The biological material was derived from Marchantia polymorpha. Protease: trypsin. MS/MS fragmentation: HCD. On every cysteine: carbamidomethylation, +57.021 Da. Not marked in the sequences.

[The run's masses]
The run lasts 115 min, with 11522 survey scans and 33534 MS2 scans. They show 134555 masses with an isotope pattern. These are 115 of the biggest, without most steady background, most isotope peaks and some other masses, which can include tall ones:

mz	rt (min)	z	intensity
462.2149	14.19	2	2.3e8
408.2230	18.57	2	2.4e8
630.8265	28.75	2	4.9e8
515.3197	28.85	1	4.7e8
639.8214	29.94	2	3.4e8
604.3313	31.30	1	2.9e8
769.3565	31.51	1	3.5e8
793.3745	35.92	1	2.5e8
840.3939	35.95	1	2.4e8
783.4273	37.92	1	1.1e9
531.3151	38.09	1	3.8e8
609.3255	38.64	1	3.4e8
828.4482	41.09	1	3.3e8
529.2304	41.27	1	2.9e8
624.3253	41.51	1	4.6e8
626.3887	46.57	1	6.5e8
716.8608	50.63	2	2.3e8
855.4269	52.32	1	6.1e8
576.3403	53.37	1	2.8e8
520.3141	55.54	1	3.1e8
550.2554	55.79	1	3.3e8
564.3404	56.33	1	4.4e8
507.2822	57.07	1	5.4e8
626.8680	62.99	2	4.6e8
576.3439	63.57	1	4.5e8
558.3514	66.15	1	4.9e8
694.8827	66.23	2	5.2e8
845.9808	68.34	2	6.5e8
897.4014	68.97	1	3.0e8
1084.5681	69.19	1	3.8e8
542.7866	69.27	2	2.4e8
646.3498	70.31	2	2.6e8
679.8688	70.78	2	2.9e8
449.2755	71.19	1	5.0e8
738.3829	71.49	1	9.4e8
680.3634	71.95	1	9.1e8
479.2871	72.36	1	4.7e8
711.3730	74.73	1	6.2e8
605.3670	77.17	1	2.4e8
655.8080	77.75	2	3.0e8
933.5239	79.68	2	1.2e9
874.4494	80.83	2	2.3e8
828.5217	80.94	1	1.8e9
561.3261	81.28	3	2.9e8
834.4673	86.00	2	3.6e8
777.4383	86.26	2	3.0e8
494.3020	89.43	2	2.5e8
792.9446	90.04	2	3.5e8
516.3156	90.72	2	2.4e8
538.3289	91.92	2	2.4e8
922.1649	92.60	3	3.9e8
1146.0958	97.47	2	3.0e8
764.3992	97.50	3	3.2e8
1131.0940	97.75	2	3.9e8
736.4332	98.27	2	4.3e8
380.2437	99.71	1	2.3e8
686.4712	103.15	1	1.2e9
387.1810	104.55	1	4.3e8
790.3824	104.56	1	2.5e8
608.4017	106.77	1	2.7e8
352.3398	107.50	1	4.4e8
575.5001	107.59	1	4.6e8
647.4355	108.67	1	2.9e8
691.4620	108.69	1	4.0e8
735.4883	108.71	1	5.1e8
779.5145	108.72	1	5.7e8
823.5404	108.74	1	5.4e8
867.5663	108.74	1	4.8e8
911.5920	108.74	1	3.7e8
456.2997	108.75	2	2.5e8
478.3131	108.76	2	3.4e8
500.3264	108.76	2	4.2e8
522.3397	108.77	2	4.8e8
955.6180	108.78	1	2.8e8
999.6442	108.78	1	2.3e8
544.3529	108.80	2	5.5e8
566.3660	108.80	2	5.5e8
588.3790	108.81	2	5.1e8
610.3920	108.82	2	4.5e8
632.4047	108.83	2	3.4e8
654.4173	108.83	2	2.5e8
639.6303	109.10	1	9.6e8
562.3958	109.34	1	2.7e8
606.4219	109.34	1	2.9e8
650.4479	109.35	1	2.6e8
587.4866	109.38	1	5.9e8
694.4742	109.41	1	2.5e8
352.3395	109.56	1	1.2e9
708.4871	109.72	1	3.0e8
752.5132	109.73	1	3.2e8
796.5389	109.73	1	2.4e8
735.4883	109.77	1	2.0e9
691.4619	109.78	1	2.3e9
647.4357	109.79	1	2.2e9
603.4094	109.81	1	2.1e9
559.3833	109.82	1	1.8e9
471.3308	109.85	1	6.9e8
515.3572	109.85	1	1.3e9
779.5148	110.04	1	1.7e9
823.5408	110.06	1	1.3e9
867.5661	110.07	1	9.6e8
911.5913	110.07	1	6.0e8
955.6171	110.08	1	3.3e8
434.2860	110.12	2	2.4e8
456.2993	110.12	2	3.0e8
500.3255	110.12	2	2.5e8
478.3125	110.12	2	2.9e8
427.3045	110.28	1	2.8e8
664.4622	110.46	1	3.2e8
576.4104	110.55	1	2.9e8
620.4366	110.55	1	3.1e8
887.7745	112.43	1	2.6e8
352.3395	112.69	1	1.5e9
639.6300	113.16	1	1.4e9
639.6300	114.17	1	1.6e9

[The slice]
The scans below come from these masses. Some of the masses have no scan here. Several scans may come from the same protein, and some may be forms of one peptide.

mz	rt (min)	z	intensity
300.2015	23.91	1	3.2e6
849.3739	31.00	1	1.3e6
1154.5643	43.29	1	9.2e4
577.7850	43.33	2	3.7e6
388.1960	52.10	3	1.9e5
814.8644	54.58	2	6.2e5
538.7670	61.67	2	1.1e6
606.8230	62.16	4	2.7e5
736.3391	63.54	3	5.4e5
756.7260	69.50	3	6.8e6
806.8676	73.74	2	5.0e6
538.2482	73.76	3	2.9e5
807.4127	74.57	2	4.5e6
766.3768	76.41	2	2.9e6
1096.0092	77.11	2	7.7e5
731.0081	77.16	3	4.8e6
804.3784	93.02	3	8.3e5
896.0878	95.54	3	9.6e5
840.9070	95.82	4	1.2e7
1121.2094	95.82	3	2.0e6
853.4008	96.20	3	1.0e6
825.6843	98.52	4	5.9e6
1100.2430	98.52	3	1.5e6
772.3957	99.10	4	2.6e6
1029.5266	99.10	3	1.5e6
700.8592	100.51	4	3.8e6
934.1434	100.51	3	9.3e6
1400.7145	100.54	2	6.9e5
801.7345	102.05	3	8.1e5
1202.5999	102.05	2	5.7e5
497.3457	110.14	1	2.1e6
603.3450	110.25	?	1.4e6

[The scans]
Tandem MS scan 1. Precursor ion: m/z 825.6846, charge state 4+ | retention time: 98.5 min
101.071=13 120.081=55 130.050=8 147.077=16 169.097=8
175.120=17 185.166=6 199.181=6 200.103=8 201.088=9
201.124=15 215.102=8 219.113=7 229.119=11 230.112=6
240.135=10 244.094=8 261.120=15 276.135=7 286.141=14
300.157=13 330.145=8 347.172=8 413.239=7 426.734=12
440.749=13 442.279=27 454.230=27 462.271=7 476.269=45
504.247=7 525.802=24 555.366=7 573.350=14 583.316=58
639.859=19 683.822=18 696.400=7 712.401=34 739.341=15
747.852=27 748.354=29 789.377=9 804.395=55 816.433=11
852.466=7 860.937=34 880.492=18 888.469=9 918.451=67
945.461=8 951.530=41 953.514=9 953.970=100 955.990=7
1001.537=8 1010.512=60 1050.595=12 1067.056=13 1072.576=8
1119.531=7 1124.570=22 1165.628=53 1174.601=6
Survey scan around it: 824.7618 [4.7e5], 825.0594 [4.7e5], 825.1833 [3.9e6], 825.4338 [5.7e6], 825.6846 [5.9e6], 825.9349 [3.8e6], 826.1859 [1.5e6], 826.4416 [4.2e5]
Matched peaks:
immonium Q: 101.07
immonium F: 120.08
internal PA: 169.10
y(1): 175.12
a(2): 185.17
internal DI-28: 201.12
internal DV: 215.10
internal DI: 229.12
internal PAA: 240.14
internal DQ: 244.09
internal AVD: 286.14
internal LAD: 300.16
internal QNS: 330.15
internal DILA: 413.24
b(8)^2: 440.75
internal PAAVD: 454.23
b(9)^2: 476.27
b(10)^2: 525.80
y(4): 573.35
b(11)^2: 583.32
b(12)^2: 639.86
y(11)^2: 683.82
b(13)^2: 696.40
b(6): 712.40
y(12)-17^2: 739.34
y(12)^2: 747.85
y(12)^2 M+1: 748.35
y(13)^2: 804.40
y(6): 816.43
y(14)^2: 860.94
b(8): 880.49
y(15)^2: 918.45
y(16)-17^2: 945.46
b(9): 951.53
y(16)^2: 953.97
y(17)^2: 1010.51
b(10): 1050.60
y(18)^2: 1067.06
y(19)^2: 1124.57
b(11): 1165.63
Peptide matches:
- VLERDVPAAVDILADILQNSSFDQDRIER picked at isotope +2 | secure, 99%
From: mitochondrial processing peptidase (AXG93_3873s1270, A0A176VI01)

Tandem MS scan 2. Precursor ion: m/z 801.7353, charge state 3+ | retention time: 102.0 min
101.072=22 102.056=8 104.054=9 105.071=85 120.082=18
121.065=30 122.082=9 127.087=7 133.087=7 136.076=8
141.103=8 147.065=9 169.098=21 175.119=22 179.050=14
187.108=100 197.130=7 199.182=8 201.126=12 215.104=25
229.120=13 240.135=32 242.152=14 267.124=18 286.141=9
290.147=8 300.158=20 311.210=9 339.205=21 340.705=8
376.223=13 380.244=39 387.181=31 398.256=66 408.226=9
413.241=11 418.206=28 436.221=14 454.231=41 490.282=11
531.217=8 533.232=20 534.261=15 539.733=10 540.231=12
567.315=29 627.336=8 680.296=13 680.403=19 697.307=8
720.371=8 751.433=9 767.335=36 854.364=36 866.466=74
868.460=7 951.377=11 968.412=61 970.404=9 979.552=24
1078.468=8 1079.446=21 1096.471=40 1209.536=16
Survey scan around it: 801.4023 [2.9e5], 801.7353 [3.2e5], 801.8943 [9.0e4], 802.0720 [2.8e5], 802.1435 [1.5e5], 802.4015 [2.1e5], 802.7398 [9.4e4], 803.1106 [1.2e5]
Matched peaks:
immonium Q: 101.07
immonium F: 120.08
internal PA-28: 141.10
internal PA: 169.10
y(1): 175.12
a(2): 187.11
internal VP: 197.13
internal DI-28: 201.13
b(2): 215.10
internal DI: 229.12
internal PAA: 240.14
internal LQ: 242.15
y(4)^2: 267.12
internal AVD: 286.14
y(2): 290.15
internal LAD: 300.16
internal VPAA: 339.21
internal DILA: 413.24
y(3): 418.21
b(5)-18: 436.22
b(5): 454.23
y(4): 533.23
y(9)-18^2: 539.73
y(9)-17^2: 540.23
internal PAAVDI: 567.32
y(5): 680.30
y(6): 767.34
y(7): 854.36
y(8)-17: 951.38
y(8): 968.41
y(9)-18: 1078.47
y(9)-17: 1079.45
y(9): 1096.47
Peptide matches:
- DVPAAVDILADILQNSSFDQDR picked at isotope +1 | secure, 99%
From: mitochondrial processing peptidase (AXG93_3873s1270, A0A176VI01)

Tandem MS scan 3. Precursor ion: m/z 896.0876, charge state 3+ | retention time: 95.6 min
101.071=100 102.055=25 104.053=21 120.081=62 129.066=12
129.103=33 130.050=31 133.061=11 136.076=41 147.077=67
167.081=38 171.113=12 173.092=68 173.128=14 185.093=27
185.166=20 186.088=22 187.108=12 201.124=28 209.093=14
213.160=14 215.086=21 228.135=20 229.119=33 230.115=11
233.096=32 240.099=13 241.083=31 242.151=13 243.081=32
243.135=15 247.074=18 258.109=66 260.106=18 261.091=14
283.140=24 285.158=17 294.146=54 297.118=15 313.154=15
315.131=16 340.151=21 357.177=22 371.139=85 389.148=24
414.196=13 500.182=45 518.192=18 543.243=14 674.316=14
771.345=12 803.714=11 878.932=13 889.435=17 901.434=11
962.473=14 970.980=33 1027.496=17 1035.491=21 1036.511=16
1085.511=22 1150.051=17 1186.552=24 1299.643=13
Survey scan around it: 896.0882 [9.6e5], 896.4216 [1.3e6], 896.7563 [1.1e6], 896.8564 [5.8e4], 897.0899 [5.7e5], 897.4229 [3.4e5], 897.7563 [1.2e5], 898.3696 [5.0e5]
Matched peaks:
immonium Q: 101.07
a(1): 102.06
immonium M: 104.05
immonium F: 120.08
y(1)-18: 129.07
y(1)-17: 130.05
y(1): 147.08
a(2): 233.10
b(2)-18: 243.08
b(2): 261.09
internal GQV: 285.16
y(2): 294.15
internal EGQ-18: 297.12
internal EGQ: 315.13
internal QEV: 357.18
b(3)-18: 371.14
b(3): 389.15
internal VEGQ: 414.20
b(4)-18: 500.18
b(4): 518.19
y(6): 674.32
y(17)-17^2: 962.47
y(17)^2: 970.98
y(18)^2: 1035.49
y(10): 1186.55
y(11): 1299.64
Peptide matches:
- EMQEVEGQVEEVLFDHLHATAFQ | probable, 90%
From: mitochondrial processing peptidase (AXG93_3873s1270, A0A176VI01)

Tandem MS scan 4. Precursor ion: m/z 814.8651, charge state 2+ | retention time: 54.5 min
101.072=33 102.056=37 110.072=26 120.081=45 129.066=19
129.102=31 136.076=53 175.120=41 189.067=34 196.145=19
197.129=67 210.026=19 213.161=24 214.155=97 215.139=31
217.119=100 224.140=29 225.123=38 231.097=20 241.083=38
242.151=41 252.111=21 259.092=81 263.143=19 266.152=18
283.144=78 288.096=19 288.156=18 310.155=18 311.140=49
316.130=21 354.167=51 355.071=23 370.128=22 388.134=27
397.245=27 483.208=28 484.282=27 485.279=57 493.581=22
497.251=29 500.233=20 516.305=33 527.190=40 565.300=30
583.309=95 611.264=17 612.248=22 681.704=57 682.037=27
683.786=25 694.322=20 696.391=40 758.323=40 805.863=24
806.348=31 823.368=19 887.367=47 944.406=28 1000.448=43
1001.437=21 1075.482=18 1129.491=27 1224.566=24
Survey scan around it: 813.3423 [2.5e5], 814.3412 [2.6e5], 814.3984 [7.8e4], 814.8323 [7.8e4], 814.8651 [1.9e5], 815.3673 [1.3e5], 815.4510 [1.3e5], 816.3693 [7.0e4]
Matched peaks:
a(1): 101.07
immonium E: 102.06
immonium H: 110.07
a(2): 214.16
b(2)-18: 224.14
b(2)-17: 225.12
b(2): 242.15
b(3)-17: 354.17
internal EEE: 388.13
b(4)-17: 483.21
y(5): 497.25
b(4): 500.23
b(5)-18: 611.26
b(5)-17: 612.25
b(12)-17^2: 683.79
y(7)-64: 694.32
y(7): 758.32
p-18^2: 805.86
p-17^2: 806.35
y(8)-64: 823.37
y(8): 887.37
y(9): 1000.45
y(10): 1129.49
Peptide matches:
- QLEEEIENM[Oxidation]GGHLN | probable, 90%
From: mitochondrial processing peptidase (AXG93_3873s1270, A0A176VI01)

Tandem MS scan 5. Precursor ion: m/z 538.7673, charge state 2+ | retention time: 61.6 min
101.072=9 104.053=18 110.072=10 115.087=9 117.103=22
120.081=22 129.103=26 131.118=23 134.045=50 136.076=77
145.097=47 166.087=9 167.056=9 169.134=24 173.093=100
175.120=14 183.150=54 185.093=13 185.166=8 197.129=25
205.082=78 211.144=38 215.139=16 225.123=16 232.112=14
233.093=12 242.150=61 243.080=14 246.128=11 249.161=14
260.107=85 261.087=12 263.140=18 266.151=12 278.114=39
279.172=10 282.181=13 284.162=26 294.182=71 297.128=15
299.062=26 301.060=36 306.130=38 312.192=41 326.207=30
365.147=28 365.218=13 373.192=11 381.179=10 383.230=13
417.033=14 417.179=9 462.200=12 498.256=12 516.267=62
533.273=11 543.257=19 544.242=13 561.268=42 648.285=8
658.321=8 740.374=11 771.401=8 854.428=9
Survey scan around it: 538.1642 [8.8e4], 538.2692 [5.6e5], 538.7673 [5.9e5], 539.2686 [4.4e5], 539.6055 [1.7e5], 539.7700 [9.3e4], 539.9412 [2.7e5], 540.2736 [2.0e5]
Matched peaks:
y(1): 134.05
immonium Y: 136.08
y(2): 205.08
b(2)-18: 260.11
b(2)-17: 261.09
internal SPV-18: 266.15
b(2): 278.11
internal SPV: 284.16
internal PVP: 294.18
y(3): 306.13
internal PIT: 312.19
b(3): 365.15
internal PITA: 383.23
b(4): 462.20
y(5)-18: 498.26
y(5): 516.27
a(5): 533.27
b(5)-18: 543.26
b(5)-17: 544.24
b(5): 561.27
b(6): 658.32
b(7): 771.40
Peptide matches:
- YNSPVPITAD | secure, 99%
From: mitochondrial processing peptidase (AXG93_3873s1270, A0A176VI01)

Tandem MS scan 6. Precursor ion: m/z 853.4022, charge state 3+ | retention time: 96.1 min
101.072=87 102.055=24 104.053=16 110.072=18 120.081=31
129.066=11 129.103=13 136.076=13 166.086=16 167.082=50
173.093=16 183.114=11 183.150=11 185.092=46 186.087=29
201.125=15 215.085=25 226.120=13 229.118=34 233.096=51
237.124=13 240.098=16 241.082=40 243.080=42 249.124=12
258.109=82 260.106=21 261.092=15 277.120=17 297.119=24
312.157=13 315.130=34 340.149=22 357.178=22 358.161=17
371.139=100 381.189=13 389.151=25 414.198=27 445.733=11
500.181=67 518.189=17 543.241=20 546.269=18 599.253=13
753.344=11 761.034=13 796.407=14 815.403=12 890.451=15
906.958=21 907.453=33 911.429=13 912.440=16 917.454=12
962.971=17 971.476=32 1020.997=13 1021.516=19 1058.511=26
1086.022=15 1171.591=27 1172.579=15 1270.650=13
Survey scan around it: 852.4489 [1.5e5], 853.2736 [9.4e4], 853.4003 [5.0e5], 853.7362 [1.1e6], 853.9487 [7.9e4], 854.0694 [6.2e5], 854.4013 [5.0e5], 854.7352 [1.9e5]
Against scan 3, the neutral mass is about 128.06 Da lighter. The peaks in common include that scan's b(2), b(3) and b(4). Moved by the same mass, divided by the ion's charge: that scan's y(2) to 166.09 (y(1) here), y(6) to 546.27 (y(5) here), y(10) to 1058.51 (y(9) here), y(11) to 1171.59 (y(10) here), y(17)^2 to 906.96 (y(16)^2 here).
Matched peaks:
immonium Q: 101.07
a(1): 102.06
immonium M: 104.05
immonium H: 110.07
immonium F: 120.08
y(1): 166.09
internal AT: 173.09
internal GQ: 186.09
internal EV-28: 201.13
internal EV: 229.12
a(2): 233.10
y(2): 237.12
internal QE-18: 240.10
b(2)-18: 243.08
internal QE: 258.11
internal MQ: 260.11
b(2): 261.09
internal EGQ-18: 297.12
internal EGQ: 315.13
internal EVE-18: 340.15
internal QEV: 357.18
internal EVE: 358.16
b(3)-18: 371.14
internal HATA: 381.19
b(3): 389.15
internal VEGQ: 414.20
b(4)-18: 500.18
b(4): 518.19
y(5): 546.27
b(5)-18: 599.25
y(7): 796.41
y(16)^2: 906.96
y(16)^2 M+1: 907.45
y(8): 911.43
y(17)-17^2: 962.97
y(17)^2: 971.48
y(18)^2: 1021.00
y(9): 1058.51
y(10): 1171.59
y(11): 1270.65
Peptide matches:
- EMQEVEGQVEEVLFDHLHATAF | secure, 99%
From: mitochondrial processing peptidase (AXG93_3873s1270, A0A176VI01)

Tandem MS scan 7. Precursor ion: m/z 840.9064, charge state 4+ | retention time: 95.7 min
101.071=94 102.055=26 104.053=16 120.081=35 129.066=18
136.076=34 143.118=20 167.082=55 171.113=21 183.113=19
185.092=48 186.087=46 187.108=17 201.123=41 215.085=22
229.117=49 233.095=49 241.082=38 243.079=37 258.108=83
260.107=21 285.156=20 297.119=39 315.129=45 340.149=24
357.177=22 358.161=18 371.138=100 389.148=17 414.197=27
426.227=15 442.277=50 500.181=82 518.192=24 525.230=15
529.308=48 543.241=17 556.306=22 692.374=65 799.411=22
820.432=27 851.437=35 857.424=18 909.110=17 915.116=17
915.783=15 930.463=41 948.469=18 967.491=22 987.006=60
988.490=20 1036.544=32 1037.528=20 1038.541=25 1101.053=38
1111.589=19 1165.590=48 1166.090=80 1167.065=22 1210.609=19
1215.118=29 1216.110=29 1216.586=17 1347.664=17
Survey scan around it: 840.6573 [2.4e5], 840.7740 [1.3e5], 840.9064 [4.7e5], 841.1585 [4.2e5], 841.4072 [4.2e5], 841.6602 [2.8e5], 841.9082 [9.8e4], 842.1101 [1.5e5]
Matched peaks:
immonium Q: 101.07
a(1): 102.06
immonium M: 104.05
immonium F: 120.08
immonium Y: 136.08
internal LG-28: 143.12
internal SP-18: 167.08
internal LG: 171.11
internal SP: 185.09
internal GQ: 186.09
internal EV-28: 201.12
internal EV: 229.12
a(2): 233.10
b(2)-18: 243.08
internal QE: 258.11
internal MQ: 260.11
internal GQV: 285.16
internal EGQ-18: 297.12
internal EGQ: 315.13
internal EVE-18: 340.15
internal QEV: 357.18
internal EVE: 358.16
b(3)-18: 371.14
b(3): 389.15
internal VEGQ: 414.20
y(4): 442.28
b(4)-18: 500.18
b(4): 518.19
y(5): 529.31
y(6): 692.37
y(14)^2: 799.41
y(7): 820.43
y(24)^3: 915.12
y(16)^2: 930.46
y(8): 967.49
y(17)^2: 987.01
y(18)^2: 1036.54
y(9): 1038.54
y(19)^2: 1101.05
y(20)^2: 1165.59
y(20)^2 M+1: 1166.09
y(11): 1210.61
y(21)^2: 1215.12
y(12): 1347.66
Peptide matches:
- EMQEVEGQVEEVLFDHLHATAFQYSPLGR picked at isotope +1 | secure, 98%
From: mitochondrial processing peptidase (AXG93_3873s1270, A0A176VI01)

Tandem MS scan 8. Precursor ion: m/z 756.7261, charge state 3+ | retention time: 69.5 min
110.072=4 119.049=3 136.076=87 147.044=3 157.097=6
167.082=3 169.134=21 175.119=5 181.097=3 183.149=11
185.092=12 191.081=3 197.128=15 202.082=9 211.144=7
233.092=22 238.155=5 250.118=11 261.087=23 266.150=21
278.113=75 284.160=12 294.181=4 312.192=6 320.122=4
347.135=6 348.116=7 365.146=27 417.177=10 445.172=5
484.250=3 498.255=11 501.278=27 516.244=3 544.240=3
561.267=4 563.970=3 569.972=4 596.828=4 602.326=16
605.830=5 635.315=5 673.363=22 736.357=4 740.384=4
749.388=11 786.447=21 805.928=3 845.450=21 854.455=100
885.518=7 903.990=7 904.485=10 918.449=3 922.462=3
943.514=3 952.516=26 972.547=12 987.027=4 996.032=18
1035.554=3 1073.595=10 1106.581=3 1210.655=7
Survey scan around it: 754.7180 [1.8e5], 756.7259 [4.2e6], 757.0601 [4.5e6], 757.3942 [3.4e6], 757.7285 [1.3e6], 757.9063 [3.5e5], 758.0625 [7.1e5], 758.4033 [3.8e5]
Against scan 5, the neutral mass is about 1191.64 Da heavier. Recurring here: scan 5's b(2), b(3) and b(5).
Matched peaks:
immonium H: 110.07
immonium Y: 136.08
internal SP-28: 157.10
internal SP-18: 167.08
internal PV-28: 169.13
y(1): 175.12
internal PI-28: 183.15
internal SP: 185.09
internal PV: 197.13
internal NS: 202.08
internal PI: 211.14
a(2): 250.12
b(2)-17: 261.09
internal SPV-18: 266.15
b(2): 278.11
internal SPV: 284.16
internal PVP: 294.18
internal PIT: 312.19
b(3)-18: 347.14
b(3)-17: 348.12
b(3): 365.15
b(4)-17: 445.17
y(4)-17: 484.25
internal PITAD: 498.26
y(4): 501.28
b(5)-17: 544.24
b(5): 561.27
y(11)-18^2: 596.83
y(5): 602.33
y(11)^2: 605.83
internal PITADH: 635.32
y(6): 673.36
y(14)-18^2: 740.38
y(14)^2: 749.39
y(7): 786.45
y(15)^2: 805.93
y(16)-18^2: 845.45
y(16)^2: 854.46
y(8): 885.52
y(17)^2: 903.99
y(17)^2 M+1: 904.49
y(18)-18^2: 943.51
y(18)^2: 952.52
y(9): 972.55
y(19)-18^2: 987.03
y(19)^2: 996.03
y(10): 1073.60
y(11): 1210.66
Peptide matches:
- YNSPVPITADHTSVLATPQTR | secure, 99%
From: mitochondrial processing peptidase (AXG93_3873s1270, A0A176VI01)

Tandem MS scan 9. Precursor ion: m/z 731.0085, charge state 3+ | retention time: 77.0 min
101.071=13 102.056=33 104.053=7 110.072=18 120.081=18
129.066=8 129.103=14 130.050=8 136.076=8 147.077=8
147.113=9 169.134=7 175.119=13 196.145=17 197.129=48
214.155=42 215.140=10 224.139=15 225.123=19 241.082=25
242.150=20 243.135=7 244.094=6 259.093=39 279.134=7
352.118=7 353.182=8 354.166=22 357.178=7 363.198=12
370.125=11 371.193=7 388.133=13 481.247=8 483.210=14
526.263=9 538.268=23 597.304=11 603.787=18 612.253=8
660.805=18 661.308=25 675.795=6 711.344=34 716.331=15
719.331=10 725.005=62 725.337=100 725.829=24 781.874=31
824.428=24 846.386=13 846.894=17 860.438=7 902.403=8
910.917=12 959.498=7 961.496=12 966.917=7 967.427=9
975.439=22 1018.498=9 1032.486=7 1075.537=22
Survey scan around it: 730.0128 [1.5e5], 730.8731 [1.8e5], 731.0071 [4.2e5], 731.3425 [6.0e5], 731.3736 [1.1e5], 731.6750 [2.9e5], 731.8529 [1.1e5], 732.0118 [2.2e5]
Matched peaks:
a(1): 101.07
immonium E: 102.06
immonium M: 104.05
immonium H: 110.07
immonium Y: 136.08
y(1): 175.12
a(2): 214.16
internal LE-28: 215.14
b(2)-18: 224.14
b(2)-17: 225.12
internal EE-18: 241.08
b(2): 242.15
internal LE: 243.14
internal EN: 244.09
internal EE: 259.09
b(3)-18: 353.18
b(3)-17: 354.17
internal IEN: 357.18
y(3): 363.20
internal EEE-18: 370.13
b(3): 371.19
internal EEE: 388.13
y(8)^2: 481.25
b(4)-17: 483.21
y(4): 526.26
y(10)^2: 538.27
y(5): 597.30
y(11)^2: 603.79
b(5)-17: 612.25
y(12)^2: 660.81
y(12)^2 M+1: 661.31
b(12)-17^2: 675.80
y(6): 711.34
y(13)-18^2: 716.33
p-18^3: 725.01
y(13)^2: 725.34
y(14)^2: 781.87
y(7): 824.43
y(15)^2: 846.39
y(15)^2 M+1: 846.89
y(16)-17^2: 902.40
y(16)^2: 910.92
y(8): 961.50
y(17)-17^2: 966.92
b(8)-18: 967.43
y(17)^2: 975.44
y(9): 1018.50
y(10): 1075.54
Peptide matches:
- QLEEEIENMGGHLNAYTSR | secure, 99%
From: mitochondrial processing peptidase (AXG93_3873s1270, A0A176VI01)

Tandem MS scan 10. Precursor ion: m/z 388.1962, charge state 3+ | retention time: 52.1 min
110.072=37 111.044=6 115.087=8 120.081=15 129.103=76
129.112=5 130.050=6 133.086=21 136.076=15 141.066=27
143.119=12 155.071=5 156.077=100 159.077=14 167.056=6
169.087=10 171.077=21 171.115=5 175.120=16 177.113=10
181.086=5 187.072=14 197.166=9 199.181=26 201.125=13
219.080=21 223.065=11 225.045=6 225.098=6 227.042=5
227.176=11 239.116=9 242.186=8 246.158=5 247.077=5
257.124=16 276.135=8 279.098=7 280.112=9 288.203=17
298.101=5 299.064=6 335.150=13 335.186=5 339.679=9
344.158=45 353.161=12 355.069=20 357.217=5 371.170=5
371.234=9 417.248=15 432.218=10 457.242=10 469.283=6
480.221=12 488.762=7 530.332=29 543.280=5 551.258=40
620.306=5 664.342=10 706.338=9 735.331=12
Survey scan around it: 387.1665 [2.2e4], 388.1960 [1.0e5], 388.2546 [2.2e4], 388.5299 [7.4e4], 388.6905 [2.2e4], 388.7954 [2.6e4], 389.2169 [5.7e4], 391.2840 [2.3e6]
Matched peaks:
immonium H: 110.07
immonium Y: 136.08
y(1): 156.08
a(2): 159.08
b(2): 187.07
y(2)-18: 239.12
y(2): 257.12
y(3): 344.16
internal DLK: 357.22
y(7)^2: 432.22
y(4): 457.24
y(8)^2: 488.76
b(5): 543.28
y(5): 620.31
b(6): 706.34
y(6): 735.33
Peptide matches:
- ADLKDYISTH | secure, 99%
From: mitochondrial processing peptidase (AXG93_3873s1270, A0A176VI01)

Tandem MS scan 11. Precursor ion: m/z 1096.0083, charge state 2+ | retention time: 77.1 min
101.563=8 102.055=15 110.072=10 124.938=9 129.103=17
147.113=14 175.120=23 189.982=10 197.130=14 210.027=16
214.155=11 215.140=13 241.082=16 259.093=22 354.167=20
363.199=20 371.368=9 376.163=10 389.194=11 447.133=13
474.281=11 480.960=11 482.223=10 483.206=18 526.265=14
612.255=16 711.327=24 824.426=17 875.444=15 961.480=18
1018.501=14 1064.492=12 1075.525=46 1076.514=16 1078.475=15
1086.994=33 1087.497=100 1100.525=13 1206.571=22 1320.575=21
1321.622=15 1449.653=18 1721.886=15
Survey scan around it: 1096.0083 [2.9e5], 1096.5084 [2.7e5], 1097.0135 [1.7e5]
Same neutral mass as scan 9, in a different charge state and at about the same time. The peaks in common include that scan's y(1), y(3), y(4), y(7), y(8), y(9) and y(10).
Matched peaks:
immonium E: 102.06
immonium H: 110.07
y(1): 175.12
a(2): 214.16
internal EE-18: 241.08
internal EE: 259.09
b(3)-17: 354.17
y(3): 363.20
b(4)-18: 482.22
b(4)-17: 483.21
y(4): 526.27
b(5)-17: 612.26
y(7): 824.43
y(8): 961.48
y(9): 1018.50
y(10): 1075.53
p-18^2: 1086.99
p-17^2: 1087.50
y(11): 1206.57
y(13): 1449.65
Peptide matches:
- QLEEEIENMGGHLNAYTSR | secure, 99%
From: mitochondrial processing peptidase (AXG93_3873s1270, A0A176VI01)

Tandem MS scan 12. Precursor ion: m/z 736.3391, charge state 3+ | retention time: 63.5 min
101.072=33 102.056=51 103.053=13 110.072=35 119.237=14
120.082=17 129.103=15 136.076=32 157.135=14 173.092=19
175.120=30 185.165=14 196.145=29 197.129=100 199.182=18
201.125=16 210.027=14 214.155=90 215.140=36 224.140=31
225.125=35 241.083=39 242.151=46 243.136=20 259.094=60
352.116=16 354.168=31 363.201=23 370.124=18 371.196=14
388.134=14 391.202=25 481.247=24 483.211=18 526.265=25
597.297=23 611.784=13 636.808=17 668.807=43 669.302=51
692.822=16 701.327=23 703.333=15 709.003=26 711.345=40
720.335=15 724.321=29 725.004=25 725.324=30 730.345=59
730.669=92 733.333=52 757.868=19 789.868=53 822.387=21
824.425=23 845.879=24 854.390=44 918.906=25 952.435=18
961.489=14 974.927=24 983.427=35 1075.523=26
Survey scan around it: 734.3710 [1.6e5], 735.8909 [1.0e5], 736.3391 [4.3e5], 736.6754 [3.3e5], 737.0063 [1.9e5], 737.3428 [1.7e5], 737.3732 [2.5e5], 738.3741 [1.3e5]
Compared with scan 9, this peptide measures about 15.99 Da heavier. Shared peaks include that scan's y(3), y(4), y(5), y(6), y(7), y(8), y(8)^2 and y(10). Shifted by that mass, divided by the ion's charge: scan 9's y(11)^2 to 611.78, y(12)^2 to 668.81, y(13)^2 to 733.33, y(14)^2 to 789.87, y(15)^2 to 854.39.
Matched peaks:
a(1): 101.07
immonium E: 102.06
immonium H: 110.07
immonium Y: 136.08
y(1): 175.12
a(2): 214.16
internal LE-28: 215.14
b(2)-18: 224.14
b(2)-17: 225.13
internal EE-18: 241.08
b(2): 242.15
internal LE: 243.14
internal EE: 259.09
b(3)-17: 354.17
y(3): 363.20
internal EEE-18: 370.12
b(3): 371.20
internal EEE: 388.13
y(8)^2: 481.25
b(4)-17: 483.21
y(4): 526.27
y(5): 597.30
y(11)^2: 611.78
y(12)-64^2: 636.81
y(12)^2: 668.81
y(13)-64^2: 701.33
y(6): 711.35
y(13)-18^2: 724.32
b(6)-17: 725.32
p-18^3: 730.35
p-17^3: 730.67
y(13)^2: 733.33
y(14)-64^2: 757.87
y(14)^2: 789.87
y(7): 824.43
y(15)-17^2: 845.88
y(15)^2: 854.39
y(16)^2: 918.91
y(8): 961.49
y(17)-17^2: 974.93
y(17)^2: 983.43
y(10): 1075.52
Peptide matches:
- QLEEEIENM[Oxidation]GGHLNAYTSR | secure, 99%
From: mitochondrial processing peptidase (AXG93_3873s1270, A0A176VI01)

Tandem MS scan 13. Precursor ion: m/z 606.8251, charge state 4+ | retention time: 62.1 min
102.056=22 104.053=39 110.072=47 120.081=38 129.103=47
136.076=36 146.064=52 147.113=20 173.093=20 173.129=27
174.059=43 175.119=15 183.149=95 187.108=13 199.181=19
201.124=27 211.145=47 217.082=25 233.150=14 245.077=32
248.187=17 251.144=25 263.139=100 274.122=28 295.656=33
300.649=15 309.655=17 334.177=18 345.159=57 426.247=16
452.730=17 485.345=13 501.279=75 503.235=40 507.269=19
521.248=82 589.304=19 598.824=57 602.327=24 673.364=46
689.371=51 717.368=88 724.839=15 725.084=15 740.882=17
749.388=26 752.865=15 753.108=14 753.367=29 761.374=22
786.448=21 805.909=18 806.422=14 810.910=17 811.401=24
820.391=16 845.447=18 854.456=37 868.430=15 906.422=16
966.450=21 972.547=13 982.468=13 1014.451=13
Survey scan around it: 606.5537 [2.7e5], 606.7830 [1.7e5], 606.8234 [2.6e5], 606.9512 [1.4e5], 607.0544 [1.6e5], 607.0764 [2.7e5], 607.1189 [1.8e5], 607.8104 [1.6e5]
Compared with scan 8, this peptide measures about 156.11 Da heavier. Recurring here: that scan's y(1), y(4), y(5), y(6), y(7), y(9), y(14)^2 and y(16)^2. Moved by the same mass: that scan's b(3) to 521.25 (b(4) here), b(5) to 717.37 (b(6) here).
Matched peaks:
immonium H: 110.07
immonium Y: 136.08
y(1): 175.12
y(4)^2: 251.14
b(5)-18^2: 300.65
b(5)^2: 309.66
y(4): 501.28
b(4)-18: 503.24
b(4): 521.25
y(5): 602.33
y(6): 673.36
a(6): 689.37
b(6): 717.37
y(14)^2: 749.39
b(14)-18^2: 761.37
y(7): 786.45
b(15)-18^2: 810.91
b(15)-17^2: 811.40
y(16)-18^2: 845.45
y(16)^2: 854.46
y(9): 972.55
Peptide matches:
- RYNSPVPITADHTSVLATPQTR | probable, 90%
From: mitochondrial processing peptidase (AXG93_3873s1270, A0A176VI01)

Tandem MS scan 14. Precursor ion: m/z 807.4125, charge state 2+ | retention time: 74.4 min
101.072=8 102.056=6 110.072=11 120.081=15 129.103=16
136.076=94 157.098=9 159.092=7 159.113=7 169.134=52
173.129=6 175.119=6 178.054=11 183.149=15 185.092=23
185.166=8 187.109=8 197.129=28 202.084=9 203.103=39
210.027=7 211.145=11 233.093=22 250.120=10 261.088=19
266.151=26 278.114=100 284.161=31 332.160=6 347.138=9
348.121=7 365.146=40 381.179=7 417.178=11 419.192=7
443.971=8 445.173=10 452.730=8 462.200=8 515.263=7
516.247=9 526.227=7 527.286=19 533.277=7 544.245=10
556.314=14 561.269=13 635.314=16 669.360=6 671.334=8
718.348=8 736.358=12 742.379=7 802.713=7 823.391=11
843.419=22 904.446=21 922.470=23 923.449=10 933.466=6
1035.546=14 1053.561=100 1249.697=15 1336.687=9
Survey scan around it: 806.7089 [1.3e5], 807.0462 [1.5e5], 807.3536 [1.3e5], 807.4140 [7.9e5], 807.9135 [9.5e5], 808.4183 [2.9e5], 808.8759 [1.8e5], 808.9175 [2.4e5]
Relative to scan 5, this peptide measures about 537.29 Da heavier. Recurring here: that scan's b(2), b(3), b(4) and b(5). Shifted by that mass: scan 5's y(1) to 671.33 (y(6) here), y(2) to 742.38 (y(7) here), y(3) to 843.42 (y(8) here), y(5) to 1053.56 (y(10) here).
Matched peaks:
immonium H: 110.07
immonium Y: 136.08
internal SP-28: 157.10
internal SV-28: 159.11
internal PV-28: 169.13
internal PI-28: 183.15
internal SP: 185.09
internal SV: 187.11
internal PV: 197.13
internal NS: 202.08
internal PI: 211.15
a(2): 250.12
b(2)-17: 261.09
internal SPV-18: 266.15
b(2): 278.11
internal SPV: 284.16
b(3)-18: 347.14
b(3)-17: 348.12
b(3): 365.15
b(4)-17: 445.17
b(4): 462.20
y(10)^2: 527.29
a(5): 533.28
b(5)-17: 544.25
y(5): 556.31
b(5): 561.27
internal PITADH: 635.31
y(6): 671.33
y(7): 742.38
y(8): 843.42
y(10)-18: 1035.55
y(10): 1053.56
y(12): 1249.70
y(13): 1336.69
Peptide matches:
- YNSPVPITADHTSVL | secure, 99%
From: mitochondrial processing peptidase (AXG93_3873s1270, A0A176VI01)

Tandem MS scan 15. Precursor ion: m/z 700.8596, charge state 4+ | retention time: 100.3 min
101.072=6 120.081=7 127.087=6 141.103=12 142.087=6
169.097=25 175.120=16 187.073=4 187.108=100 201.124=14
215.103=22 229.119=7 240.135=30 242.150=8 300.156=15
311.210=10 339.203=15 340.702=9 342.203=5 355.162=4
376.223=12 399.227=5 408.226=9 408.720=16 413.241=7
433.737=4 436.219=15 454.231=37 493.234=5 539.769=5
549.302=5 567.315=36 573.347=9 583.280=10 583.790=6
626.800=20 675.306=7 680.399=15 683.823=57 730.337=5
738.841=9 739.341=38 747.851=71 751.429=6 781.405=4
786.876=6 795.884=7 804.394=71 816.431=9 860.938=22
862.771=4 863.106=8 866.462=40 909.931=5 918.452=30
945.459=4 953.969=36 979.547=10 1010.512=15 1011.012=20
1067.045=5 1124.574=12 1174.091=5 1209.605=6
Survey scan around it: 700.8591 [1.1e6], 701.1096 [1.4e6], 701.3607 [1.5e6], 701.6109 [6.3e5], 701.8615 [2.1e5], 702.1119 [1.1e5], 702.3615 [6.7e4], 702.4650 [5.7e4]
Matched peaks:
immonium Q: 101.07
immonium F: 120.08
internal PA-28: 141.10
internal PA: 169.10
y(1): 175.12
internal AD: 187.07
a(2): 187.11
internal DI-28: 201.12
b(2): 215.10
internal DI: 229.12
internal PAA: 240.14
internal LQ: 242.15
internal LAD: 300.16
internal VPAA: 339.20
internal DIL: 342.20
internal AVDI: 399.23
y(6)^2: 408.72
internal DILA: 413.24
b(5)-18: 436.22
b(5): 454.23
y(8)^2: 539.77
internal PAAVDI: 567.32
y(4): 573.35
y(9)^2: 583.28
y(10)^2: 626.80
y(11)-17^2: 675.31
y(11)^2: 683.82
y(12)-18^2: 738.84
y(12)-17^2: 739.34
y(12)^2: 747.85
b(8): 781.41
y(13)-17^2: 795.88
y(13)^2: 804.39
y(6): 816.43
y(14)^2: 860.94
y(23)^3: 862.77
y(23)^3 M+1: 863.11
y(15)-17^2: 909.93
y(15)^2: 918.45
y(16)-17^2: 945.46
y(16)^2: 953.97
y(17)^2: 1010.51
y(17)^2 M+1: 1011.01
y(18)^2: 1067.05
y(19)^2: 1124.57
y(20)^2: 1174.09
y(21)^2: 1209.61
Peptide matches:
- DVPAAVDILADILQNSSFDQDRIER | secure, 99%
From: mitochondrial processing peptidase (AXG93_3873s1270, A0A176VI01)

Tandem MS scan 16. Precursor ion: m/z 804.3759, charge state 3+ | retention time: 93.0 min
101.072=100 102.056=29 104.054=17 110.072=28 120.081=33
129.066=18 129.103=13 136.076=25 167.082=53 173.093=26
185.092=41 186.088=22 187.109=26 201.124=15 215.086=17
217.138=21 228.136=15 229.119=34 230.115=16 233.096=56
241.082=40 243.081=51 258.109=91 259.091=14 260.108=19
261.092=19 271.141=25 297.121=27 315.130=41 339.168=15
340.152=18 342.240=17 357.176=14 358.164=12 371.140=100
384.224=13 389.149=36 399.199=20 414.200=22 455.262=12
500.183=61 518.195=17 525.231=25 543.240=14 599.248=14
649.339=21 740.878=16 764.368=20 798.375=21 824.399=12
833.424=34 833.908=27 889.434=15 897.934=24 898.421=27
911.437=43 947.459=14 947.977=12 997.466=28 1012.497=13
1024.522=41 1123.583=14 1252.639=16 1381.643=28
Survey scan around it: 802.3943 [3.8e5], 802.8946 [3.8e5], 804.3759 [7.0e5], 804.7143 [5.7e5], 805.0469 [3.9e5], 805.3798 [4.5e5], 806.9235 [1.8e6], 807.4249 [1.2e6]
Compared with scan 6, the neutral mass is about 147.08 Da lighter. Shared peaks include scan 6's b(2), b(3) and b(4). Moved by the same mass: that scan's y(5) to 399.20 (y(4) here), y(7) to 649.34 (y(6) here), y(8) to 764.37 (y(7) here), y(9) to 911.44 (y(8) here), y(10) to 1024.52 (y(9) here).
Matched peaks:
immonium Q: 101.07
a(1): 102.06
immonium M: 104.05
immonium H: 110.07
immonium F: 120.08
y(2)-18: 173.09
internal GQ: 186.09
internal EV-28: 201.12
internal QV: 228.14
internal EV: 229.12
internal QE-28: 230.12
a(2): 233.10
internal EE-18: 241.08
b(2)-18: 243.08
internal QE: 258.11
internal EE: 259.09
internal MQ: 260.11
b(2): 261.09
internal EGQ-18: 297.12
internal EGQ: 315.13
internal QEV-18: 339.17
internal EVE-18: 340.15
internal QEV: 357.18
internal EVE: 358.16
b(3)-18: 371.14
b(3): 389.15
y(4): 399.20
internal VEGQ: 414.20
b(4)-18: 500.18
b(4): 518.20
b(5)-18: 599.25
y(6): 649.34
y(13)^2: 740.88
y(7): 764.37
p-18^3: 798.38
y(15)-18^2: 824.40
y(15)^2: 833.42
y(16)-17^2: 889.43
y(16)^2: 897.93
y(8): 911.44
y(17)^2: 947.46
y(9): 1024.52
y(10): 1123.58
y(11): 1252.64
Peptide matches:
- EMQEVEGQVEEVLFDHLHATA | secure, 99%
From: mitochondrial processing peptidase (AXG93_3873s1270, A0A176VI01)

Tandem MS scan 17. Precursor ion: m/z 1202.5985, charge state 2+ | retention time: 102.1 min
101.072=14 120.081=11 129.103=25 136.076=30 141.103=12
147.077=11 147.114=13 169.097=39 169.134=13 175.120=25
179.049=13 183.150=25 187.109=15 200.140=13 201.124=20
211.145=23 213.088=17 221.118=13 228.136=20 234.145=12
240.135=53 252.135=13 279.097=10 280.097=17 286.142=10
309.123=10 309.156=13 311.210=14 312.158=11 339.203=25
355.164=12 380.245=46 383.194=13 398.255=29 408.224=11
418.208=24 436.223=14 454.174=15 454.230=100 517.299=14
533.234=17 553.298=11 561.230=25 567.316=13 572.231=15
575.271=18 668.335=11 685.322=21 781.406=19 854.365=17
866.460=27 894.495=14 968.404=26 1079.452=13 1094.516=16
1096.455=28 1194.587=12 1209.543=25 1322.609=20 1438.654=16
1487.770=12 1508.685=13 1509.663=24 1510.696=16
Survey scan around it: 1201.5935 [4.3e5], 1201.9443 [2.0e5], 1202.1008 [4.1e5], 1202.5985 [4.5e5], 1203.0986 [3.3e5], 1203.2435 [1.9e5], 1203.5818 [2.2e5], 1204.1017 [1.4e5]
Matched peaks:
immonium Q: 101.07
immonium F: 120.08
y(1): 175.12
a(2): 187.11
internal PAA: 240.14
internal AVD: 286.14
b(3): 312.16
internal VPAA: 339.20
b(4): 383.19
y(3): 418.21
b(5)-18: 436.22
b(5): 454.23
y(4): 533.23
b(6): 553.30
internal PAAVDI: 567.32
b(7): 668.34
b(8): 781.41
y(7): 854.37
b(9): 894.50
y(8): 968.40
y(9)-17: 1079.45
y(9): 1096.46
y(10): 1209.54
y(11): 1322.61
y(13): 1508.69
Peptide matches:
- DVPAAVDILADILQNSSFDQDR picked at isotope +2 | secure, 99%
From: mitochondrial processing peptidase (AXG93_3873s1270, A0A176VI01)

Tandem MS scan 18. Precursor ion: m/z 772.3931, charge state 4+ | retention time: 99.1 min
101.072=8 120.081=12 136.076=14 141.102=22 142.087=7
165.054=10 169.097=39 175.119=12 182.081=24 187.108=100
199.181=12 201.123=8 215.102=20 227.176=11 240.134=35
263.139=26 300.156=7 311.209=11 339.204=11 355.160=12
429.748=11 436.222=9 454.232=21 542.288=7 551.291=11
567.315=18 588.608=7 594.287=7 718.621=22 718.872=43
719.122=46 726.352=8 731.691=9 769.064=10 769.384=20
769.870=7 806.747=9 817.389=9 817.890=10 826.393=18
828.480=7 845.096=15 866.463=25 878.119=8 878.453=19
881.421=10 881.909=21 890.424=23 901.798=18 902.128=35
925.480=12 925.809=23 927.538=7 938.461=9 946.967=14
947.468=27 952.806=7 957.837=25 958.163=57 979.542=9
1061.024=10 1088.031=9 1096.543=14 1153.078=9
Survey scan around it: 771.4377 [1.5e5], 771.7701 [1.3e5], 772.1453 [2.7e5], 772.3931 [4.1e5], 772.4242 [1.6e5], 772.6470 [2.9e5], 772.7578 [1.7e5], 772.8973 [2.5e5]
Matched peaks:
immonium Q: 101.07
immonium F: 120.08
internal PA-28: 141.10
internal PA: 169.10
y(1): 175.12
a(2): 187.11
internal IL-28: 199.18
b(2): 215.10
internal IL: 227.18
internal PAA: 240.13
internal LAD: 300.16
internal VPAA: 339.20
y(6)^2: 429.75
b(5)-18: 436.22
b(5): 454.23
y(8)-18^2: 542.29
y(8)^2: 551.29
internal PAAVDI: 567.32
y(25)^4: 718.62
y(25)^4 M+1: 718.87
y(25)^4 M+2: 719.12
y(19)^3: 769.06
y(12)^2: 769.38
y(20)^3: 806.75
y(13)-18^2: 817.39
y(13)-17^2: 817.89
y(13)^2: 826.39
y(21)^3: 845.10
y(22)^3: 878.12
y(22)^3 M+1: 878.45
y(14)-18^2: 881.42
y(14)-17^2: 881.91
y(14)^2: 890.42
y(23)^3: 901.80
y(23)^3 M+1: 902.13
y(24)^3: 925.48
y(24)^3 M+1: 925.81
y(15)-17^2: 938.46
y(15)^2: 946.97
y(15)^2 M+1: 947.47
y(25)^3: 957.84
y(25)^3 M+1: 958.16
y(17)^2: 1061.02
y(18)-17^2: 1088.03
y(18)^2: 1096.54
y(19)^2: 1153.08
Peptide matches:
- DVPAAVDILADILQNSSFDQDRIERER picked at isotope +1 | secure, 99%
From: mitochondrial processing peptidase (AXG93_3873s1270, A0A176VI01)

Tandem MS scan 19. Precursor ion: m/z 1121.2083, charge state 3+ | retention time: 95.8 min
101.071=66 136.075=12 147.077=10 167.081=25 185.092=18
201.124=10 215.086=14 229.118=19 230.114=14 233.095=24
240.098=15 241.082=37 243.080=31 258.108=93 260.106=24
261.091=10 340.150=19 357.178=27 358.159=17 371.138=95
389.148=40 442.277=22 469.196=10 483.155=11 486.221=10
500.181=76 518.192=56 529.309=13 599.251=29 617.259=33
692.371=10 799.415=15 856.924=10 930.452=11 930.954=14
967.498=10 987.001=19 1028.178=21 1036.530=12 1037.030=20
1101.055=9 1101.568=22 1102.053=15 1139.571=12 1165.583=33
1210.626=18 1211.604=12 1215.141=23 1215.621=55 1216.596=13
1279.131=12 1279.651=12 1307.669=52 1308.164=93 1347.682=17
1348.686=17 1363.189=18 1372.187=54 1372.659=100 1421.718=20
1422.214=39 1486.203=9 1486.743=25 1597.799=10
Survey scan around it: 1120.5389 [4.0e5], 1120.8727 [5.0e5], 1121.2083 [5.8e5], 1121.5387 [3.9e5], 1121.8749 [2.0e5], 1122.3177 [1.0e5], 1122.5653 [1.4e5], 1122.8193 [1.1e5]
Matched peaks:
immonium Q: 101.07
immonium Y: 136.08
internal SP-18: 167.08
internal SP: 185.09
internal EV-28: 201.12
internal EV: 229.12
internal QE-28: 230.11
a(2): 233.10
internal QE-18: 240.10
b(2)-18: 243.08
internal QE: 258.11
internal MQ: 260.11
b(2): 261.09
internal EVE-18: 340.15
internal QEV: 357.18
internal EVE: 358.16
b(3)-18: 371.14
b(3): 389.15
y(4): 442.28
internal QEVE: 486.22
b(4)-18: 500.18
b(4): 518.19
y(5): 529.31
b(5)-18: 599.25
b(5): 617.26
y(6): 692.37
y(14)^2: 799.42
y(15)^2: 856.92
y(16)^2: 930.45
y(16)^2 M+1: 930.95
y(8): 967.50
y(17)^2: 987.00
y(18)^2: 1036.53
y(18)^2 M+1: 1037.03
y(19)^2: 1101.06
y(10): 1139.57
y(20)^2: 1165.58
y(11): 1210.63
y(22)^2: 1279.13
y(23)^2: 1307.67
y(23)^2 M+1: 1308.16
y(12): 1347.68
y(12) M+1: 1348.69
y(24)-18^2: 1363.19
y(24)^2: 1372.19
y(25)^2: 1421.72
y(25)^2 M+1: 1422.21
y(26)^2: 1486.20
y(14): 1597.80
Peptide matches:
- EMQEVEGQVEEVLFDHLHATAFQYSPLGR picked at isotope +2 | secure, 98%
From: mitochondrial processing peptidase (AXG93_3873s1270, A0A176VI01)

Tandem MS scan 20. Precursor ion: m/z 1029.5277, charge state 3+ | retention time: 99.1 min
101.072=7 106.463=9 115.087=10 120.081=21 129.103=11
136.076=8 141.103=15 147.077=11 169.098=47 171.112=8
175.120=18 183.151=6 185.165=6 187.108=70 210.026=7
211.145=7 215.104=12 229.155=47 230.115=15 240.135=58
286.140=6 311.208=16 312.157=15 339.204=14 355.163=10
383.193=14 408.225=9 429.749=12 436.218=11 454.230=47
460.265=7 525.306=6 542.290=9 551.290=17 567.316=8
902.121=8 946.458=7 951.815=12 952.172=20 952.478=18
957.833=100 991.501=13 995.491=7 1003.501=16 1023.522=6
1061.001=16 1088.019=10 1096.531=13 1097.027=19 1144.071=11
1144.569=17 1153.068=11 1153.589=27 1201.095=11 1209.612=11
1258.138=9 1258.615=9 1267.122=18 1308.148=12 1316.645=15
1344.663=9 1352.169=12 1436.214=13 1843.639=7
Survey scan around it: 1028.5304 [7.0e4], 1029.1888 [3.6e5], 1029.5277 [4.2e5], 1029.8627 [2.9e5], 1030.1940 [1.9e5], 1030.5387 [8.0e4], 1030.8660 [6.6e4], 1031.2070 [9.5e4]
Matched peaks:
immonium Q: 101.07
immonium F: 120.08
internal PA-28: 141.10
internal PA: 169.10
internal AV: 171.11
y(1): 175.12
a(2): 187.11
b(2): 215.10
internal PAA: 240.14
internal AVD: 286.14
b(3): 312.16
internal VPAA: 339.20
b(4): 383.19
y(6)^2: 429.75
b(5)-18: 436.22
b(5): 454.23
y(3): 460.27
y(8)-18^2: 542.29
y(8)^2: 551.29
y(16)^2: 1003.50
p-17^3: 1023.52
y(17)^2: 1061.00
y(18)-17^2: 1088.02
y(18)^2: 1096.53
y(18)^2 M+1: 1097.03
y(19)-18^2: 1144.07
y(19)-17^2: 1144.57
y(19)^2: 1153.07
y(20)-17^2: 1201.10
y(20)^2: 1209.61
y(21)-18^2: 1258.14
y(21)-17^2: 1258.62
y(21)^2: 1267.12
y(22)-17^2: 1308.15
y(22)^2: 1316.65
y(23)^2: 1352.17
y(25)^2: 1436.21
Peptide matches:
- DVPAAVDILADILQNSSFDQDRIERER picked at isotope +1 | secure, 99%
From: mitochondrial processing peptidase (AXG93_3873s1270, A0A176VI01)

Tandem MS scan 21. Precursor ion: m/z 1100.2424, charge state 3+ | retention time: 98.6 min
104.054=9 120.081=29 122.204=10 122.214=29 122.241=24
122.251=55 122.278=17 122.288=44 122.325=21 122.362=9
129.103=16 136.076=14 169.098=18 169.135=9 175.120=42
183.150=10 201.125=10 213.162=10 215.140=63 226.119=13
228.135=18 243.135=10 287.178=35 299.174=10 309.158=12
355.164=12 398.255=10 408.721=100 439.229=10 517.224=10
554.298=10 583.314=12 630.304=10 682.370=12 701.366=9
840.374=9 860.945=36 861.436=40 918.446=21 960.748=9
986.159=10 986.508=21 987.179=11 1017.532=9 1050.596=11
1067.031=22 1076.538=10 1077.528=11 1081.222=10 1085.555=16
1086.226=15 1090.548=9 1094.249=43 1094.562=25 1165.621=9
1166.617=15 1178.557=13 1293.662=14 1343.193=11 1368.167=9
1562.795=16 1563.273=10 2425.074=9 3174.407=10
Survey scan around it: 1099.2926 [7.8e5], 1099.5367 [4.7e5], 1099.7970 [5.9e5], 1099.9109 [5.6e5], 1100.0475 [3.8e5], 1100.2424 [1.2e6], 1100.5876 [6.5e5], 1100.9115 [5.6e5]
Matched peaks:
immonium F: 120.08
y(1): 175.12
b(2): 213.16
y(4)^2: 287.18
y(6)^2: 408.72
b(11)^2: 583.31
y(14)^2: 860.95
y(15)^2: 918.45
b(10): 1050.60
p-17^3: 1094.25
b(11): 1165.62
b(11) M+1: 1166.62
y(23)^2: 1293.66
y(24)^2: 1343.19
Peptide matches:
- VLERDVPAAVDILADILQNSSFDQDRIER picked at isotope +1 | probable, 90%
From: mitochondrial processing peptidase (AXG93_3873s1270, A0A176VI01)

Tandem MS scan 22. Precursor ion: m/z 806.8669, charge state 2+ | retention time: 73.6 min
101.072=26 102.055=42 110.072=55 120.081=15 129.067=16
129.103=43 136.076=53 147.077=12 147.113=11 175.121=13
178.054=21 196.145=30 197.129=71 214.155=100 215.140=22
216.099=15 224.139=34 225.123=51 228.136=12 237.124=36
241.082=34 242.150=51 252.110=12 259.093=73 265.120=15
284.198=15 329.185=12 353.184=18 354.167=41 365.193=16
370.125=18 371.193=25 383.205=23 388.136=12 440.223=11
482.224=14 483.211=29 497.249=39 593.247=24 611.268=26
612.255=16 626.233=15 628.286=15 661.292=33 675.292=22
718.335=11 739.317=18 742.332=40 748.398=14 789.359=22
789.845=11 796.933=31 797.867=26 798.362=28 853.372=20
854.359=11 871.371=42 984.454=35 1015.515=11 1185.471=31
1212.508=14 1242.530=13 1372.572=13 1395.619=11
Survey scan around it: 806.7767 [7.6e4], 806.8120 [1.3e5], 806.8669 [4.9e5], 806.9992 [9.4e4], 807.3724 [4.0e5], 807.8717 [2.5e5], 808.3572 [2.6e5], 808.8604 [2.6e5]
Against scan 4, this peptide measures about 16.00 Da lighter. The peaks in common include scan 4's b(2) and y(5). Shifted by that mass: that scan's y(7) to 742.33, y(8) to 871.37, y(9) to 984.45.
Matched peaks:
a(1): 101.07
immonium E: 102.06
immonium H: 110.07
a(2): 214.16
b(2)-18: 224.14
b(2)-17: 225.12
y(2)-18: 228.14
internal EE-18: 241.08
b(2): 242.15
internal GGH: 252.11
internal EE: 259.09
b(3)-18: 353.18
b(3)-17: 354.17
y(3)-18: 365.19
internal EEE-18: 370.13
b(3): 371.19
y(3): 383.21
internal EEE: 388.14
y(4): 440.22
b(4)-18: 482.22
b(4)-17: 483.21
y(5): 497.25
b(5)-18: 611.27
b(5)-17: 612.26
y(6): 628.29
b(12)-18^2: 675.29
y(7): 742.33
p-18^2: 797.87
p-17^2: 798.36
y(8)-18: 853.37
y(8)-17: 854.36
y(8): 871.37
y(9): 984.45
b(11)-18: 1212.51
y(11): 1242.53
Peptide matches:
- QLEEEIENMGGHLN | secure, 99%
From: mitochondrial processing peptidase (AXG93_3873s1270, A0A176VI01)

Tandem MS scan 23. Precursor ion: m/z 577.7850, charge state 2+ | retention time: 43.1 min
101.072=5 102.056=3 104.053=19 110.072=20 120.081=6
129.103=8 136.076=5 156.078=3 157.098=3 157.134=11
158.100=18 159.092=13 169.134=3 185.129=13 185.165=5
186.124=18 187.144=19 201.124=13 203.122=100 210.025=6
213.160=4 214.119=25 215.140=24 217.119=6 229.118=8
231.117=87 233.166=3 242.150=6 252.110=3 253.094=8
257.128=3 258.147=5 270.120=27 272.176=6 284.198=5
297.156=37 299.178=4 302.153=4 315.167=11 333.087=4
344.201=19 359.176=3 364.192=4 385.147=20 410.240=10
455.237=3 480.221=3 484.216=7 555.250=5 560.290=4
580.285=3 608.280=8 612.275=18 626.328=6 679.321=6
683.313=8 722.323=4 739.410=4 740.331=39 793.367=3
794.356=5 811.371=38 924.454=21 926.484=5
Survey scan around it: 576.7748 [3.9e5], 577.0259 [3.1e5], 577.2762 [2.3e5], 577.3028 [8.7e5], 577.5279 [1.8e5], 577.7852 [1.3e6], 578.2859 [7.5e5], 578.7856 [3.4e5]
Matched peaks:
immonium M: 104.05
immonium H: 110.07
internal IA-28: 157.13
internal IA: 185.13
internal VI-28: 185.17
a(2): 203.12
internal VI: 213.16
b(2): 231.12
internal IAG: 242.15
y(2)-18: 252.11
y(2)-17: 253.09
y(2): 270.12
internal VIA: 284.20
b(3): 344.20
y(3): 385.15
y(4): 484.22
y(5): 555.25
y(6): 612.28
y(7): 683.31
y(8)-18: 722.32
y(8): 740.33
y(9)-18: 793.37
y(9): 811.37
y(10): 924.45
Peptide matches:
- MVIAGAGAVDHN | secure, 99%
From: mitochondrial processing peptidase (AXG93_3873s1270, A0A176VI01)

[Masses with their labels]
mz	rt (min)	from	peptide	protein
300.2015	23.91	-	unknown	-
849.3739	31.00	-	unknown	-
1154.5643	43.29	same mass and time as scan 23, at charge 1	MVIAGAGAVDHN	mitochondrial processing peptidase (A0A176VI01)
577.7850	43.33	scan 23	MVIAGAGAVDHN	mitochondrial processing peptidase (A0A176VI01)
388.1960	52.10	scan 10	ADLKDYISTH	mitochondrial processing peptidase (A0A176VI01)
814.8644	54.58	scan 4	QLEEEIENM[Oxidation]GGHLN	mitochondrial processing peptidase (A0A176VI01)
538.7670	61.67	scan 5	YNSPVPITAD	mitochondrial processing peptidase (A0A176VI01)
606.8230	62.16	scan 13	RYNSPVPITADHTSVLATPQTR	mitochondrial processing peptidase (A0A176VI01)
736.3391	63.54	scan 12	QLEEEIENM[Oxidation]GGHLNAYTSR	mitochondrial processing peptidase (A0A176VI01)
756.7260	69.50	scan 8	YNSPVPITADHTSVLATPQTR	mitochondrial processing peptidase (A0A176VI01)
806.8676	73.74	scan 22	QLEEEIENMGGHLN	mitochondrial processing peptidase (A0A176VI01)
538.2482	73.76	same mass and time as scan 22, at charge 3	QLEEEIENMGGHLN	mitochondrial processing peptidase (A0A176VI01)
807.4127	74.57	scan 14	YNSPVPITADHTSVL	mitochondrial processing peptidase (A0A176VI01)
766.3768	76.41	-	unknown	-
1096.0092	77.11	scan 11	QLEEEIENMGGHLNAYTSR	mitochondrial processing peptidase (A0A176VI01)
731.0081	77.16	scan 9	QLEEEIENMGGHLNAYTSR	mitochondrial processing peptidase (A0A176VI01)
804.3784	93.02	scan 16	EMQEVEGQVEEVLFDHLHATA	mitochondrial processing peptidase (A0A176VI01)
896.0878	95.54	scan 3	EMQEVEGQVEEVLFDHLHATAFQ	mitochondrial processing peptidase (A0A176VI01)
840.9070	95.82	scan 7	EMQEVEGQVEEVLFDHLHATAFQYSPLGR picked at isotope +1	mitochondrial processing peptidase (A0A176VI01)
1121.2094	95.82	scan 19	EMQEVEGQVEEVLFDHLHATAFQYSPLGR picked at isotope +2	mitochondrial processing peptidase (A0A176VI01)
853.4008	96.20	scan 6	EMQEVEGQVEEVLFDHLHATAF	mitochondrial processing peptidase (A0A176VI01)
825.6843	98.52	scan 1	VLERDVPAAVDILADILQNSSFDQDRIER picked at isotope +2	mitochondrial processing peptidase (A0A176VI01)
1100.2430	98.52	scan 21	VLERDVPAAVDILADILQNSSFDQDRIER picked at isotope +1	mitochondrial processing peptidase (A0A176VI01)
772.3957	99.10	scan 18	DVPAAVDILADILQNSSFDQDRIERER picked at isotope +1	mitochondrial processing peptidase (A0A176VI01)
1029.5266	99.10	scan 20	DVPAAVDILADILQNSSFDQDRIERER picked at isotope +1	mitochondrial processing peptidase (A0A176VI01)
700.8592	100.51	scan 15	DVPAAVDILADILQNSSFDQDRIER	mitochondrial processing peptidase (A0A176VI01)
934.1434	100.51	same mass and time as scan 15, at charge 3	DVPAAVDILADILQNSSFDQDRIER	mitochondrial processing peptidase (A0A176VI01)
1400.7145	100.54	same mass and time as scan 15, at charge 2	DVPAAVDILADILQNSSFDQDRIER	mitochondrial processing peptidase (A0A176VI01)
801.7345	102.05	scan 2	DVPAAVDILADILQNSSFDQDR picked at isotope +1	mitochondrial processing peptidase (A0A176VI01)
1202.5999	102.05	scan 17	DVPAAVDILADILQNSSFDQDR picked at isotope +2	mitochondrial processing peptidase (A0A176VI01)
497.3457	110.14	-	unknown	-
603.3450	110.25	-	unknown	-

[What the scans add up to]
- Scans 1, 2, 3, 4, 5, 6, 7, 8, 9, 10, 11, 12, 13, 14, 15, 16, 17, 18, 19, 20, 21, 22 and 23: 16 peptides of mitochondrial processing peptidase (AXG93_3873s1270, A0A176VI01). These scans cover residues 38-59, 119-137, 146-176, 182-210, 225-234 and 240-251 of its 492 residues.